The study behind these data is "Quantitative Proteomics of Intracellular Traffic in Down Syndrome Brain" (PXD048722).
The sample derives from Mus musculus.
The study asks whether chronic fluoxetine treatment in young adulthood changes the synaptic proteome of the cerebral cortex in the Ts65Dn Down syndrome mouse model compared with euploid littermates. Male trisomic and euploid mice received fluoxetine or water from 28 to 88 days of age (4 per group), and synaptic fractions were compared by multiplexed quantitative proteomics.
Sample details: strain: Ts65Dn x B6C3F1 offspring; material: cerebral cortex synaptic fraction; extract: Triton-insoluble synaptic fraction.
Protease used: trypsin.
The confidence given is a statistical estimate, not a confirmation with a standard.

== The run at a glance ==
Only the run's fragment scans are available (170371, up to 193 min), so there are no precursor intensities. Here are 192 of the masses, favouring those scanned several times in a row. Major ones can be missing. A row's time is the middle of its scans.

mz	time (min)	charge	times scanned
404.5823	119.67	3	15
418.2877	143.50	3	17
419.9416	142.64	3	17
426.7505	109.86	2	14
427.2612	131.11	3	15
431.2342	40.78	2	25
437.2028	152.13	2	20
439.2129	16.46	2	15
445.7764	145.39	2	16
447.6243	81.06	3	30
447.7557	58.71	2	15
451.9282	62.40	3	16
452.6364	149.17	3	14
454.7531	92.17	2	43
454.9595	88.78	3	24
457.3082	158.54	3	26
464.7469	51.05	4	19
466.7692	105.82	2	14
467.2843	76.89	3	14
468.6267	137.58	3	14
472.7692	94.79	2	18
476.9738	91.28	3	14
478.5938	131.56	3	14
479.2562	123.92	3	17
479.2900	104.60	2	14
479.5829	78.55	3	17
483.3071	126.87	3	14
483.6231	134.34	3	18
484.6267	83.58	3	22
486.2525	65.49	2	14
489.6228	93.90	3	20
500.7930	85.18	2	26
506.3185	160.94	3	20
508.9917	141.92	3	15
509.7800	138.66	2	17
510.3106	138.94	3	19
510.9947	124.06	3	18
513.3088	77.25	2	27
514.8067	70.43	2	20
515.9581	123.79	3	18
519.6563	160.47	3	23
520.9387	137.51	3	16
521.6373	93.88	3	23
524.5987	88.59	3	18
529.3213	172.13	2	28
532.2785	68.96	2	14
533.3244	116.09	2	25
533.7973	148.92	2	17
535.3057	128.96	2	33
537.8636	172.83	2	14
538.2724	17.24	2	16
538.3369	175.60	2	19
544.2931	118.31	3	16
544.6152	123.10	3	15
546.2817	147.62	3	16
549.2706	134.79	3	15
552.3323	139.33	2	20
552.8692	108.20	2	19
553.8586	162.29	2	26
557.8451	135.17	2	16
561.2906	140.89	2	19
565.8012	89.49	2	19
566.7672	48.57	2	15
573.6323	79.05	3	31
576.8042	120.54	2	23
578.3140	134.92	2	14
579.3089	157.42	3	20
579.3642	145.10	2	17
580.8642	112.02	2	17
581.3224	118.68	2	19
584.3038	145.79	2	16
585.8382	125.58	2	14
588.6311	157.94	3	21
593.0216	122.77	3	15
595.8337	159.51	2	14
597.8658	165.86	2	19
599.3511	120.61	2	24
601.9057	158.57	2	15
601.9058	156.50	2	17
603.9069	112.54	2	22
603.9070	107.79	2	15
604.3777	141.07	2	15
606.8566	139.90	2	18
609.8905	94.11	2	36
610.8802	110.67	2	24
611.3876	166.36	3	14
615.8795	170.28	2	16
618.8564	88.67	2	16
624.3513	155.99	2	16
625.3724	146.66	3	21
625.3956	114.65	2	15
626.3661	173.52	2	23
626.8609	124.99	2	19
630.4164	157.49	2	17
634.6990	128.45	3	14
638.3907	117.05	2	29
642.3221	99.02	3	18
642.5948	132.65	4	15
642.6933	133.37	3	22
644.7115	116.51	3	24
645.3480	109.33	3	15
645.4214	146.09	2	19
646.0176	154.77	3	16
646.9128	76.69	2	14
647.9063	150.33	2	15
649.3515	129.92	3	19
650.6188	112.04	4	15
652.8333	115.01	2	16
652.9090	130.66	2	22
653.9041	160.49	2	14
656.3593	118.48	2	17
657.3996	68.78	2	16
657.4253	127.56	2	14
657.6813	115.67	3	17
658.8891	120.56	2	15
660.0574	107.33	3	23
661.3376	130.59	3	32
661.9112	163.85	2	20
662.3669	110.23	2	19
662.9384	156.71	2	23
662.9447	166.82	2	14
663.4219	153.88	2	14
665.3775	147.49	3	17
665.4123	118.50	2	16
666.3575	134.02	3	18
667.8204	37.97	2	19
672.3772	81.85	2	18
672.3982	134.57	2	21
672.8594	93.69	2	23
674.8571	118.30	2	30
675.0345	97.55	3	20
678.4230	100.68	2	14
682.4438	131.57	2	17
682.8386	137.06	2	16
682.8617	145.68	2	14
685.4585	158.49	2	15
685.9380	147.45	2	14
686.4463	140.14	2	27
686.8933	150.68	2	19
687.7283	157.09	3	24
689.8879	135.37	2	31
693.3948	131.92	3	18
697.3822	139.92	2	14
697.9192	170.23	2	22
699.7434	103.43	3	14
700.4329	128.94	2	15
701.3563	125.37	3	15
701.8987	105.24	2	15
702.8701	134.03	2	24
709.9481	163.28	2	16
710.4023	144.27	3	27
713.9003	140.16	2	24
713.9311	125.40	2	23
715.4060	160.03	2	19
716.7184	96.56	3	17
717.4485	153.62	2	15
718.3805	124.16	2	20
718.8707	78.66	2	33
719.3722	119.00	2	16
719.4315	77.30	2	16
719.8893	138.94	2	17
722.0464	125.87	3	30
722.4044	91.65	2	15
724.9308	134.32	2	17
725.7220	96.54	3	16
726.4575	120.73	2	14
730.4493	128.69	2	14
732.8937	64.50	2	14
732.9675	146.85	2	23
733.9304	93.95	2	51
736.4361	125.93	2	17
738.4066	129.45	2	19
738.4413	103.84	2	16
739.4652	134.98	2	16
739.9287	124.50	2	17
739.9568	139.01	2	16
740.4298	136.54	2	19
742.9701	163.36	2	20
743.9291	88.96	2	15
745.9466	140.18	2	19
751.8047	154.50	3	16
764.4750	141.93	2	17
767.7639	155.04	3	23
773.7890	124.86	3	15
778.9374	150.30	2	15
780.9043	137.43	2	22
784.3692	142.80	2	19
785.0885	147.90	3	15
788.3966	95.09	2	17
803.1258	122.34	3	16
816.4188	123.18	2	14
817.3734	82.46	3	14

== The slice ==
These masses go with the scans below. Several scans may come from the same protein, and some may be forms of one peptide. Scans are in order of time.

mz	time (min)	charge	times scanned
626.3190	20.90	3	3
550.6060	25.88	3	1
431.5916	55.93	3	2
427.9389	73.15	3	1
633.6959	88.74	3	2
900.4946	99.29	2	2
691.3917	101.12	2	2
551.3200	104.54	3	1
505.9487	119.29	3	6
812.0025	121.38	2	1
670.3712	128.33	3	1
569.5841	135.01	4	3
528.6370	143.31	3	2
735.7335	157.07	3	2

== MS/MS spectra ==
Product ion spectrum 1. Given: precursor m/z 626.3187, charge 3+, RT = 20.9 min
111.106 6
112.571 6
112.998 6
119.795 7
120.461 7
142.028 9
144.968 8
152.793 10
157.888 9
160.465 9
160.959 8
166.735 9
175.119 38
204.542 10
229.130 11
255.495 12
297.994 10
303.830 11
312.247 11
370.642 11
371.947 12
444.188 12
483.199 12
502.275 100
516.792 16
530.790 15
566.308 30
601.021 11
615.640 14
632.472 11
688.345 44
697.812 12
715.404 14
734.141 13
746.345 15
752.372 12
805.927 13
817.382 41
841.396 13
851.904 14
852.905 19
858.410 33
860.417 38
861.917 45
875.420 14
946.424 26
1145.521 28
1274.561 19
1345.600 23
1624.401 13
Peaks accounted for:
m/z 175.119: y1 +R
m/z 502.275: y4 +QQA
m/z 746.345: y6 +ED
m/z 817.382: y7 +A
m/z 946.424: y8 +E
m/z 1145.521: y10 +AQ
m/z 1274.561: y11 +E
m/z 1345.600: y12 +A
m/z 530.790: b7^2
m/z 566.308: b8^2 +A
m/z 688.345: b10^2 +ED
m/z 752.372: b11^2 +Q
m/z 229.130: y2-NH3
m/z 715.404: b4-NH3
Peptide candidates:
1) [TMTpro]-ARAEAQEAEDQQAR | 0.99

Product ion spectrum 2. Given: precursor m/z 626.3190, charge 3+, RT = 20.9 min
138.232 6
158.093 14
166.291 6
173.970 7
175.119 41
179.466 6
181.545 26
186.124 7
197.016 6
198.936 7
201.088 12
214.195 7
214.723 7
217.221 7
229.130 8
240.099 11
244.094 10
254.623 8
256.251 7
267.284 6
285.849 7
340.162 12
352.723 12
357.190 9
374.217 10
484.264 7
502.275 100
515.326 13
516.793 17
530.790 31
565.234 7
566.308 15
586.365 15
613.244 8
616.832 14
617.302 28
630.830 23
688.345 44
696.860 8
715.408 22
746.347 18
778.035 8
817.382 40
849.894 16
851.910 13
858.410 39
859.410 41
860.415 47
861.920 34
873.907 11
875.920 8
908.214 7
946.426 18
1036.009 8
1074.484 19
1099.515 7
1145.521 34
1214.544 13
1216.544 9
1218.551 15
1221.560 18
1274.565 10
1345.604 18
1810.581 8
The same precursor as scan 1 and at about the same time. Shared peaks include that scan's y1, y4, y6, y7, y8, y10, y11 and y12.
Peaks accounted for:
m/z 175.119: y1 +R
m/z 374.217: y3 +QA
m/z 502.275: y4 +Q
m/z 617.302: y5 +D
m/z 746.347: y6 +E
m/z 817.382: y7 +A
m/z 946.426: y8 +E
m/z 1074.484: y9 +Q
m/z 1145.521: y10 +A
m/z 1274.565: y11 +E
m/z 1345.604: y12 +A
m/z 530.790: b7^2
m/z 566.308: b8^2 +A
m/z 630.830: b9^2 +E
m/z 688.345: b10^2 +D
m/z 158.093: y1-NH3
m/z 229.130: y2-NH3
m/z 357.190: y3-NH3
m/z 484.264: y4-H2O
m/z 515.326: b2-NH3
m/z 586.365: b3-NH3
m/z 715.408: b4-NH3
m/z 201.088: internal-AE
m/z 244.094: internal-DQ
Peptide candidates:
1) [TMTpro]-ARAEAQEAEDQQAR | 0.99

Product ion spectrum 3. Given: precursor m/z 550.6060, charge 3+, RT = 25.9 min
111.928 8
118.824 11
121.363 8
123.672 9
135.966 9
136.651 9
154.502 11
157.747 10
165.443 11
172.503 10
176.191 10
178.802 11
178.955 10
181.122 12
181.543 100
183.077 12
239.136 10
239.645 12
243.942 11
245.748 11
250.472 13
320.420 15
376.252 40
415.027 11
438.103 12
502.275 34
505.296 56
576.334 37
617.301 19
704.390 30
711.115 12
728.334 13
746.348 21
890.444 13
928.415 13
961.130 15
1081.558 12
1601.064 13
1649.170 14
Relative to scan 2, the neutral mass is about 227.14 Da lighter. Recurring here: scan 2's y4, y5 and y6.
Peaks accounted for:
m/z 502.275: y4
m/z 617.301: y5 +D
m/z 746.348: y6 +E
m/z 376.252: b1 +[TMTpro]-A
m/z 505.296: b2 +E
m/z 576.334: b3 +A
m/z 704.390: b4 +Q
m/z 728.334: y6-H2O
m/z 928.415: y8-H2O
Peptide candidates:
1) [TMTpro]-AEAQEAEDQQAR | 0.99

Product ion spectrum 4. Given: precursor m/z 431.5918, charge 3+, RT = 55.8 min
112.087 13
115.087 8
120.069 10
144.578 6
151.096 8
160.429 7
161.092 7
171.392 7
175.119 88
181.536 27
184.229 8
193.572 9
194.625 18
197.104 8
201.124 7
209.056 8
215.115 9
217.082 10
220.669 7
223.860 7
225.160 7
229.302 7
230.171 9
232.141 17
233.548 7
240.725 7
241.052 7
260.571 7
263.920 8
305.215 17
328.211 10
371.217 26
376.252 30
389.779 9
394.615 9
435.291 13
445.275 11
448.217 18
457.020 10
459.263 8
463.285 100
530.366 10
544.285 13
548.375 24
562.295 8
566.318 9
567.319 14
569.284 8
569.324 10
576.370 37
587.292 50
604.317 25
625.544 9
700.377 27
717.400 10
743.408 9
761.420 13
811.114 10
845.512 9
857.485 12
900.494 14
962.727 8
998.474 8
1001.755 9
Peaks accounted for:
m/z 175.119: y1 +R
m/z 194.625: y3^2 +GR
m/z 604.317: y5 +SE
m/z 717.400: y6 +I
m/z 459.263: y8^2 +SL
m/z 376.252: b1 +[TMTpro]-A
m/z 463.285: b2 +S
m/z 576.370: b3 +L
m/z 371.217: y3-NH3
m/z 587.292: y5-NH3
m/z 700.377: y6-NH3
m/z 900.494: y8-NH3
m/z 445.275: b2-H2O
m/z 435.291: a2
m/z 548.375: a3
m/z 201.124: internal-SL
m/z 217.082: internal-SE
m/z 112.087: immonium R-NH3
m/z 305.215: cleaved tag
Peptide candidates:
1) [TMTpro]-ASLISEGRR | 0.90

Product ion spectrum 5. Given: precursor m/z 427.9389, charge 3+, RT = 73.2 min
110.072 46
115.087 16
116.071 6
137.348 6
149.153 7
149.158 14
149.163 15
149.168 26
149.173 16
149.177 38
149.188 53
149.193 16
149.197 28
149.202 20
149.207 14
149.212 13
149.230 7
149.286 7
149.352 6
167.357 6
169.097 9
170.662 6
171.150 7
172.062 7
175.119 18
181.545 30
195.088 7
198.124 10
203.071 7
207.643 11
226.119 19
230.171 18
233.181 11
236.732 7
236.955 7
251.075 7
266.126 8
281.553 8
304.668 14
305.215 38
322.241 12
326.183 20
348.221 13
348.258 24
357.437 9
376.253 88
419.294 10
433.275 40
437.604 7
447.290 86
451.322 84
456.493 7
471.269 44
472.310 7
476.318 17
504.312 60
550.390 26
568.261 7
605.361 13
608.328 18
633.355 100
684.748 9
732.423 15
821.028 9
Peaks accounted for:
m/z 451.322: y1 +K[TMTpro]
m/z 550.390: y2 +V
m/z 376.253: b1 +[TMTpro]-A
m/z 433.275: b2 +G
m/z 504.312: b3 +A
m/z 633.355: b4 +E
m/z 732.423: b5 +V
m/z 348.258: a1
m/z 476.318: a3
m/z 605.361: a4
m/z 305.215: cleaved tag
Peptide candidates:
1) [TMTpro]-AGAEVVK[TMTpro] | 0.98

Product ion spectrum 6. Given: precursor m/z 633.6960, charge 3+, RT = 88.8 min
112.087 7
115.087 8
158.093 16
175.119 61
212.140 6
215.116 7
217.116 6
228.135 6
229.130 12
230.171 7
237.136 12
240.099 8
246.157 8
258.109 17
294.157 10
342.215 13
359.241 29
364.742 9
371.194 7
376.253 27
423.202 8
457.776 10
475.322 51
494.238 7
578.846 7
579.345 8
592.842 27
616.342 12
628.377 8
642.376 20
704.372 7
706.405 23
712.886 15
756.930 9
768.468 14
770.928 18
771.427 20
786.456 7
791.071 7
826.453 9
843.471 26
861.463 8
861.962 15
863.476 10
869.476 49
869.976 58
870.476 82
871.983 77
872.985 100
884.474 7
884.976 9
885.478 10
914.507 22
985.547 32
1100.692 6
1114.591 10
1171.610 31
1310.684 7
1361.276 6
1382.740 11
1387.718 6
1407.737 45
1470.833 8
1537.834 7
Peaks accounted for:
m/z 175.119: y1 +R
m/z 246.157: y2 +A
m/z 359.241: y3 +L
m/z 616.342: y5 +QE
m/z 786.456: y7 +AV
m/z 843.471: y8 +G
m/z 914.507: y9 +A
m/z 985.547: y10 +A
m/z 1114.591: y11 +E
m/z 1171.610: y12 +G
m/z 712.886: y14^2 +PR
m/z 376.253: b1 +[TMTpro]-A
m/z 475.322: b2 +V
m/z 364.742: b4^2 +PR
m/z 457.776: b6^2 +GE
m/z 592.842: b10^2
m/z 642.376: b11^2 +V
m/z 706.405: b12^2 +Q
m/z 770.928: b13^2 +E
m/z 158.093: y1-NH3
m/z 229.130: y2-NH3
m/z 342.215: y3-NH3
m/z 826.453: y8-NH3
m/z 1310.684: y13-NH3
m/z 1407.737: y14-NH3
m/z 704.372: y14-NH3^2
m/z 768.468: b5-NH3
m/z 228.135: internal-VQ
m/z 240.099: internal-QE-H2O
m/z 258.109: internal-QE
m/z 371.194: internal-QEL
m/z 112.087: immonium R-NH3
m/z 771.427: b13^2+i
Peptide candidates:
1) [TMTpro]-AVPRGEAAGAVQELAR | 0.99

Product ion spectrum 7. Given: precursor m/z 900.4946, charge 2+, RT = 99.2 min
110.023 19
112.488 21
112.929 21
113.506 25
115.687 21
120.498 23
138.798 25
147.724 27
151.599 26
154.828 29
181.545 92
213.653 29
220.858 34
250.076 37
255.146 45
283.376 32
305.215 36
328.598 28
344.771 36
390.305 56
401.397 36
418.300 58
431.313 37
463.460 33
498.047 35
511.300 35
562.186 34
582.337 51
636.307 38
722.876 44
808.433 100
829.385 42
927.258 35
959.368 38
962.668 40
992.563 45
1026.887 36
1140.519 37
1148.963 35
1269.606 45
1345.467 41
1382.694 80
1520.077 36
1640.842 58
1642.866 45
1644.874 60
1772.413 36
Peaks accounted for:
m/z 511.300: y5
m/z 582.337: y6 +A
m/z 808.433: y8 +PE
m/z 1269.606: y13
m/z 1382.694: y14 +L
m/z 418.300: b1 +[TMTpro]-I
m/z 992.563: b7
m/z 255.146: y2-NH3
m/z 390.305: a1
m/z 305.215: cleaved tag
Peptide candidates:
1) [TMTpro]-ILTGSSEPEAAPAPR | 0.90

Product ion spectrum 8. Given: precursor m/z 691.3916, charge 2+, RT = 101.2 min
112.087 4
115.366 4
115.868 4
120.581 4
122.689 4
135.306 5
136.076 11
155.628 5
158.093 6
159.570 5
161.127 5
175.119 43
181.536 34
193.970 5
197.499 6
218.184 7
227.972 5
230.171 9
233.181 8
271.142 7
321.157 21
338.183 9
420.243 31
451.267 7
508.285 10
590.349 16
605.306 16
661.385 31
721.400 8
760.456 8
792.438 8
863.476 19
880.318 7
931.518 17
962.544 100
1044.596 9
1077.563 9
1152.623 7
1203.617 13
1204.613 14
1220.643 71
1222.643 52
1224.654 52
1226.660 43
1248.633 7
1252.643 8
Peaks accounted for:
m/z 175.119: y1 +R
m/z 338.183: y2 +Y
m/z 451.267: y3 +L
m/z 508.285: y4 +G
m/z 721.400: y6 +VN
m/z 792.438: y7 +A
m/z 863.476: y8 +A
m/z 962.544: y9 +V
m/z 420.243: b1 +[TMTpro]-D
m/z 590.349: b3 +VA
m/z 661.385: b4 +A
m/z 760.456: b5 +V
m/z 931.518: b7 +NG
m/z 1044.596: b8 +L
m/z 158.093: y1-NH3
m/z 321.157: y2-NH3
m/z 605.306: y5-NH3
m/z 271.142: internal-VNG
m/z 112.087: immonium R-NH3
m/z 136.076: immonium Y
Peptide candidates:
1) [TMTpro]-DVAAVNGLYR | 0.99

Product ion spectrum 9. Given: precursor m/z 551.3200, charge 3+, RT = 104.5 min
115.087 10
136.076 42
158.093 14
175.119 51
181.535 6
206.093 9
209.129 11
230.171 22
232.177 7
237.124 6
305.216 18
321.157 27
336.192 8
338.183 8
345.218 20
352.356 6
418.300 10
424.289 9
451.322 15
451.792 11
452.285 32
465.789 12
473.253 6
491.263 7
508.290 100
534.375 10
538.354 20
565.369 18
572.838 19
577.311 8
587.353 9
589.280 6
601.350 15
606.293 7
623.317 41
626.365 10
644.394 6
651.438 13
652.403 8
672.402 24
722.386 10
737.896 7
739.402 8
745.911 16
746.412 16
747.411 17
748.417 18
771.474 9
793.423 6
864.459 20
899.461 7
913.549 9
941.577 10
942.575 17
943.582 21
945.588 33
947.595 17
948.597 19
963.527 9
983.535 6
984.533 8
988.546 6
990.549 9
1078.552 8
Against scan 8, this peptide measures about 270.17 Da heavier. Recurring here: that scan's y1, y2 and y4.
Peaks accounted for:
m/z 175.119: y1 +R
m/z 338.183: y2 +Y
m/z 508.290: y4 +GL
m/z 623.317: y5 +N[Deamidated]
m/z 722.386: y6 +V
m/z 793.423: y7 +A
m/z 864.459: y8 +A
m/z 963.527: y9 +V
m/z 1078.552: y10 +D
m/z 418.300: b1 +[TMTpro]-L
m/z 345.218: b3^2 +RD
m/z 465.789: b6^2 +VAA
m/z 572.838: b8^2 +VN[Deamidated]
m/z 601.350: b9^2 +G
m/z 158.093: y1-NH3
m/z 321.157: y2-NH3
m/z 491.263: y4-NH3
m/z 606.293: y5-NH3
m/z 672.402: b3-NH3
m/z 771.474: b4-NH3
m/z 913.549: b6-NH3
m/z 136.076: immonium Y
m/z 305.216: cleaved tag
Peptide candidates:
1) [TMTpro]-LRDVAAVN[Deamidated]GLYR | 0.99

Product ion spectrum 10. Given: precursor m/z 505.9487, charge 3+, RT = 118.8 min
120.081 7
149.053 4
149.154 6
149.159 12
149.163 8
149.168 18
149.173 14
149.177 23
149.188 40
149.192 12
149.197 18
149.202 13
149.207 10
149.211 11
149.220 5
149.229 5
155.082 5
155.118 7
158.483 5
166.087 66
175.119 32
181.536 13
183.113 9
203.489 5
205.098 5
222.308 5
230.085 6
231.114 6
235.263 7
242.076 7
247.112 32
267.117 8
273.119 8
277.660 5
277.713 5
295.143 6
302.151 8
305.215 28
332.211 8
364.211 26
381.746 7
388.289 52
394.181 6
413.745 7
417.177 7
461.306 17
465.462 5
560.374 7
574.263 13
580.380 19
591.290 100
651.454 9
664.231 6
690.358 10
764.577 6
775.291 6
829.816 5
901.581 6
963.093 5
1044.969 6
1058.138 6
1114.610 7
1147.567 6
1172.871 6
Peaks accounted for:
m/z 175.119: y1 +R
m/z 591.290: y5
m/z 690.358: y6 +V
m/z 247.112: b2 +VM[Oxidation]
m/z 394.181: b3 +F
m/z 413.745: b4^2 +K[TMTpro]
m/z 273.119: y2-NH3
m/z 574.263: y5-NH3
m/z 183.113: b2-CH4SO
m/z 302.151: internal-PGF
m/z 417.177: internal-PGFD
m/z 120.081: immonium F
m/z 305.215: cleaved tag
Peptide candidates:
1) VM[Oxidation]FK[TMTpro]VPGFDR | 0.99

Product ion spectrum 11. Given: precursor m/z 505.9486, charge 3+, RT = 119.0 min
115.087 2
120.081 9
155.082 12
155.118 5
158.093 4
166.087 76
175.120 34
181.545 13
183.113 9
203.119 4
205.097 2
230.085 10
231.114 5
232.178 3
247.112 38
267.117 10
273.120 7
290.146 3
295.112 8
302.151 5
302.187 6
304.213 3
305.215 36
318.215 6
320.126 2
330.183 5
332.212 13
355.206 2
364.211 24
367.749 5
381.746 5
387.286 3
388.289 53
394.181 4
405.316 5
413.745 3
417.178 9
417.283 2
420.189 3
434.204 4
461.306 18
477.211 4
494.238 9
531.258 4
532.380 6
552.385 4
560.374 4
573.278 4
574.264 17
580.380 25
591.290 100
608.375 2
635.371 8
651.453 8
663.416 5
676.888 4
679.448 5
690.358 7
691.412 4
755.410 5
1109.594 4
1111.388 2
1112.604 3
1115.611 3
Same precursor as scan 10 and at about the same time. The peaks in common include that scan's b2, b3, b4^2, y1, y5 and y6.
Peaks accounted for:
m/z 175.120: y1 +R
m/z 290.146: y2 +D
m/z 494.238: y4 +GF
m/z 591.290: y5 +P
m/z 690.358: y6 +V
m/z 635.371: y8^2 +FK[TMTpro]
m/z 247.112: b2 +VM[Oxidation]
m/z 394.181: b3 +F
m/z 413.745: b4^2 +K[TMTpro]
m/z 158.093: y1-NH3
m/z 273.120: y2-NH3
m/z 420.189: y3-NH3
m/z 477.211: y4-NH3
m/z 573.278: y5-H2O
m/z 574.264: y5-NH3
m/z 183.113: b2-CH4SO
m/z 330.183: b3-CH4SO
m/z 302.151: internal-PGF
m/z 320.126: internal-GFD
m/z 417.178: internal-PGFD
m/z 679.448: internal-FK[TMTpro]V
m/z 120.081: immonium F
m/z 305.215: cleaved tag
Peptide candidates:
1) VM[Oxidation]FK[TMTpro]VPGFDR | 0.99

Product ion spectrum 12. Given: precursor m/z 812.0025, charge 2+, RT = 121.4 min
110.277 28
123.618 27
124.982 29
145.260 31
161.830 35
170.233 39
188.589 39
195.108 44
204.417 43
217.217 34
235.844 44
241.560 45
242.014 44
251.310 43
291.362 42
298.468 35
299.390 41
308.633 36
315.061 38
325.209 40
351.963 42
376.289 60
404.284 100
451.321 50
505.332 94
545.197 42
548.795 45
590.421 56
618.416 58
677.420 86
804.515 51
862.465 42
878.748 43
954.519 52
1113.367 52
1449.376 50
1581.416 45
Peaks accounted for:
m/z 451.321: y1 +K[TMTpro]
m/z 677.420: y3 +PE
m/z 404.284: b1 +[TMTpro]-V
m/z 505.332: b2 +T
m/z 618.416: b3 +L
m/z 804.515: b5 +VS
m/z 376.289: a1
m/z 590.421: a3
Peptide candidates:
1) [TMTpro]-VTLVSAAPEK[TMTpro] | 0.99

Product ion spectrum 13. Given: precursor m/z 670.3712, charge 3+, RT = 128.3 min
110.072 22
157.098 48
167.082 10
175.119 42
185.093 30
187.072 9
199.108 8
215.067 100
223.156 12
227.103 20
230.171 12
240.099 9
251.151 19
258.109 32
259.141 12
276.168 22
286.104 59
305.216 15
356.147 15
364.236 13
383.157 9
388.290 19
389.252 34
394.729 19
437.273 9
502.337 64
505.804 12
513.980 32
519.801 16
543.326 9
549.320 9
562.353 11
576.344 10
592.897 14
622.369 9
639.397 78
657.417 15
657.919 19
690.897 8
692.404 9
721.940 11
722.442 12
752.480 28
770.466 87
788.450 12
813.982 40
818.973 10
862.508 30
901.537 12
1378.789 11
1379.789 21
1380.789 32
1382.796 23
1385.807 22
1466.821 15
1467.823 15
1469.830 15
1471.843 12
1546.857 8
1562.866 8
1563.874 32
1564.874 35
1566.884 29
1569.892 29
Peaks accounted for:
m/z 175.119: y1 +R
m/z 276.168: y2 +T
m/z 389.252: y3 +I
m/z 502.337: y4 +L
m/z 639.397: y5 +H
m/z 752.480: y6 +L
m/z 592.897: y7^2 +K[TMTpro]
m/z 657.417: y8^2 +E
m/z 721.940: y9^2 +E
m/z 770.466: y10^2 +P
m/z 813.982: y11^2 +S
m/z 862.508: y12^2 +P
m/z 215.067: b2 +[Acetyl]-GD
m/z 286.104: b3 +A
m/z 383.157: b4 +P
m/z 259.141: y2-NH3
m/z 622.369: y5-NH3
m/z 187.072: a2
m/z 258.109: a3
m/z 157.098: internal-PS-CO
m/z 167.082: internal-PS-H2O
m/z 185.093: internal-PS
m/z 199.108: internal-PE-CO
m/z 223.156: internal-LH-CO
m/z 227.103: internal-PE
m/z 251.151: internal-LH
m/z 356.147: internal-PEE
m/z 364.236: internal-LHL
m/z 562.353: internal-EK[TMTpro]
m/z 788.450: internal-PEEK[TMTpro]
m/z 901.537: internal-PEEK[TMTpro]L
m/z 110.072: immonium H
m/z 305.216: cleaved tag
m/z 657.919: y8^2+i
m/z 722.442: y9^2+i
Peptide candidates:
1) [Acetyl]-GDAPSPEEK[TMTpro]LHLITR | 0.99

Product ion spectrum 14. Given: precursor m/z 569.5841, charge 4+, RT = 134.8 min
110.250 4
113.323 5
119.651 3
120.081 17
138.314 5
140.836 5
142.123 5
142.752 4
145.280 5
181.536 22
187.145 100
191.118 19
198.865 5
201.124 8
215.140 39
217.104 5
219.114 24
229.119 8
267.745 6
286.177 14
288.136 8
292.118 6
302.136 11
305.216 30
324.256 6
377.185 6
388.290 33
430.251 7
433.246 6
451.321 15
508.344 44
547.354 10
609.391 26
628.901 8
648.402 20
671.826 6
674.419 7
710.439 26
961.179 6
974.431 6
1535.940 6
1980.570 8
Peaks accounted for:
m/z 451.321: y1 +K[TMTpro]
m/z 508.344: y2 +G
m/z 609.391: y3 +T
m/z 710.439: y4 +T
m/z 628.901: y6^2 +NK[TMTpro]
m/z 215.140: b2 +TL
m/z 286.177: b3 +A
m/z 433.246: b4 +F
m/z 187.145: a2
m/z 191.118: internal-AF-CO
m/z 201.124: internal-DL-CO
m/z 219.114: internal-AF
m/z 229.119: internal-DL
m/z 302.136: internal-SVD
m/z 377.185: internal-AFAS
m/z 547.354: internal-NK[TMTpro]
m/z 648.402: internal-TNK[TMTpro]
m/z 120.081: immonium F
m/z 305.216: cleaved tag
Peptide candidates:
1) TLAFASVDLTNK[TMTpro]TTGK[TMTpro] | 0.99

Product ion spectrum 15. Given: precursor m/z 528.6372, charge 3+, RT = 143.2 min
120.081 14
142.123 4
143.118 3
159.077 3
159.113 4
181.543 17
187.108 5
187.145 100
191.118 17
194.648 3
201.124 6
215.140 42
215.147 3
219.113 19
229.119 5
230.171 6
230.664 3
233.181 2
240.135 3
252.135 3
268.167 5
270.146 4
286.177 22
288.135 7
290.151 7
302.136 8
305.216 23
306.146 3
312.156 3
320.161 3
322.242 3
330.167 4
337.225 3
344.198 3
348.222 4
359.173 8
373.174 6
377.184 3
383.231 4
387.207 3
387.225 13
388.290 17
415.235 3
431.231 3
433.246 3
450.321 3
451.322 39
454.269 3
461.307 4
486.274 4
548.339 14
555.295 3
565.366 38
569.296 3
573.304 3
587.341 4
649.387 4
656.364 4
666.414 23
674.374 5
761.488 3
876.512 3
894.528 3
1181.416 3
Compared with scan 14, this peptide measures about 691.42 Da lighter. Shared peaks include scan 14's b2, b3, b4 and y1.
Peaks accounted for:
m/z 451.322: y1 +K[TMTpro]
m/z 565.366: y2 +N
m/z 666.414: y3 +T
m/z 894.528: y5 +DL
m/z 215.140: b2 +TL
m/z 286.177: b3 +A
m/z 433.246: b4 +F
m/z 548.339: y2-NH3
m/z 649.387: y3-NH3
m/z 761.488: y4-H2O
m/z 876.512: y5-H2O
m/z 268.167: b3-H2O
m/z 415.235: b4-H2O
m/z 486.274: b5-H2O
m/z 573.304: b6-H2O
m/z 187.145: a2
m/z 159.077: internal-AS
m/z 159.113: internal-SV-CO
m/z 187.108: internal-SV
m/z 191.118: internal-AF-CO
m/z 201.124: internal-DL-CO
m/z 219.113: internal-AF
m/z 229.119: internal-DL
m/z 288.135: internal-FAS-H2O
m/z 290.151: internal-AFA
m/z 302.136: internal-SVD
m/z 306.146: internal-FAS
m/z 312.156: internal-DLT-H2O
m/z 330.167: internal-DLT
m/z 373.174: internal-ASVD
m/z 377.184: internal-AFAS
m/z 120.081: immonium F
m/z 305.216: cleaved tag
Peptide candidates:
1) TLAFASVDLTNK[TMTpro] | 0.99

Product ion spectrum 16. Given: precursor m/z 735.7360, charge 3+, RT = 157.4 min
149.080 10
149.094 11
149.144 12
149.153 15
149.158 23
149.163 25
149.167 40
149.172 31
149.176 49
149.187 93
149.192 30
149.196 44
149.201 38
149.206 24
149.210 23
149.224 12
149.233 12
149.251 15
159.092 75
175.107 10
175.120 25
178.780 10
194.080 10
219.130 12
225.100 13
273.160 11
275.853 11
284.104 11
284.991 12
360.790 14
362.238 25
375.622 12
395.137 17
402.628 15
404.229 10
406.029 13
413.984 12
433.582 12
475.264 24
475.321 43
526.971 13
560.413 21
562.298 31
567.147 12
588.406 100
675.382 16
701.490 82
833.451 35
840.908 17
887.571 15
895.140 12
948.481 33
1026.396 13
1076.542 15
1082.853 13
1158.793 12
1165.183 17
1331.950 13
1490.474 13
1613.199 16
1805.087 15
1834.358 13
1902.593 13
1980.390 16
Peaks accounted for:
m/z 175.120: y1 +R
m/z 404.229: y3 +TQ
m/z 475.264: y4 +A
m/z 562.298: y5 +S
m/z 675.382: y6 +L
m/z 833.451: y8 +GT
m/z 948.481: y9 +D
m/z 1076.542: y10 +Q
m/z 362.238: b1 +[TMTpro]-G
m/z 475.321: b2 +L
m/z 588.406: b3 +L
m/z 701.490: b4 +L
m/z 887.571: b5 +W
m/z 560.413: a3
m/z 159.092: immonium W
Peptide candidates:
1) [TMTpro]-GLLLWNQQDGTLSATQR | 0.99

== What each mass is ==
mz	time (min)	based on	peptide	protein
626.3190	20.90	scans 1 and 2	[TMTpro]-ARAEAQEAEDQQAR	Pcsk1n
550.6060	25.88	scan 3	[TMTpro]-AEAQEAEDQQAR	Pcsk1n
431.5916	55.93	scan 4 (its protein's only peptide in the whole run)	[TMTpro]-ASLISEGRR	Syt3 (rests on one peptide)
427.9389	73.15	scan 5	[TMTpro]-AGAEVVK[TMTpro]	Yars1
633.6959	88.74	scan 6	[TMTpro]-AVPRGEAAGAVQELAR	Pcsk1n
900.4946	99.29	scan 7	[TMTpro]-ILTGSSEPEAAPAPR	Pcsk1n
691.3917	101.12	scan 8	[TMTpro]-DVAAVNGLYR	Emc10
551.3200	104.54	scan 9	[TMTpro]-LRDVAAVN[Deamidated]GLYR	Emc10
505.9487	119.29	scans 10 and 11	VM[Oxidation]FK[TMTpro]VPGFDR	Acot13
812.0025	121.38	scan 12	[TMTpro]-VTLVSAAPEK[TMTpro]	Acot13
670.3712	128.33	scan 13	[Acetyl]-GDAPSPEEK[TMTpro]LHLITR	Yars1
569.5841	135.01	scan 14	TLAFASVDLTNK[TMTpro]TTGK[TMTpro]	Acot13
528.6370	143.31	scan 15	TLAFASVDLTNK[TMTpro]	Acot13
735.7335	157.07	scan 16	[TMTpro]-GLLLWNQQDGTLSATQR	Emc10

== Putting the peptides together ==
- Scans 1, 2, 3, 6 and 7: 4 peptides of ProSAAS (Pcsk1n, Q9QXV0). These scans cover residues 62-77, 91-104 and 200-214 of its 258 residues.
- Scans 5 and 13: 2 peptides of Tyrosine--tRNA ligase, cytoplasmic (Yars1, Q91WQ3). These scans cover residues 2-16 and 148-154 of its 528 residues.
- Scans 8, 9 and 16: 3 peptides of ER membrane protein complex subunit 10 (Emc10, Q3TAS6). These scans cover residues 72-88 and 98-109 of its 258 residues.
- Scans 10, 11, 12, 14 and 15: 4 peptides of Acyl-coenzyme A thioesterase 13 (Acot13, Q9CQR4). These scans cover residues 14-23, 28-37 and 112-127 of its 140 residues.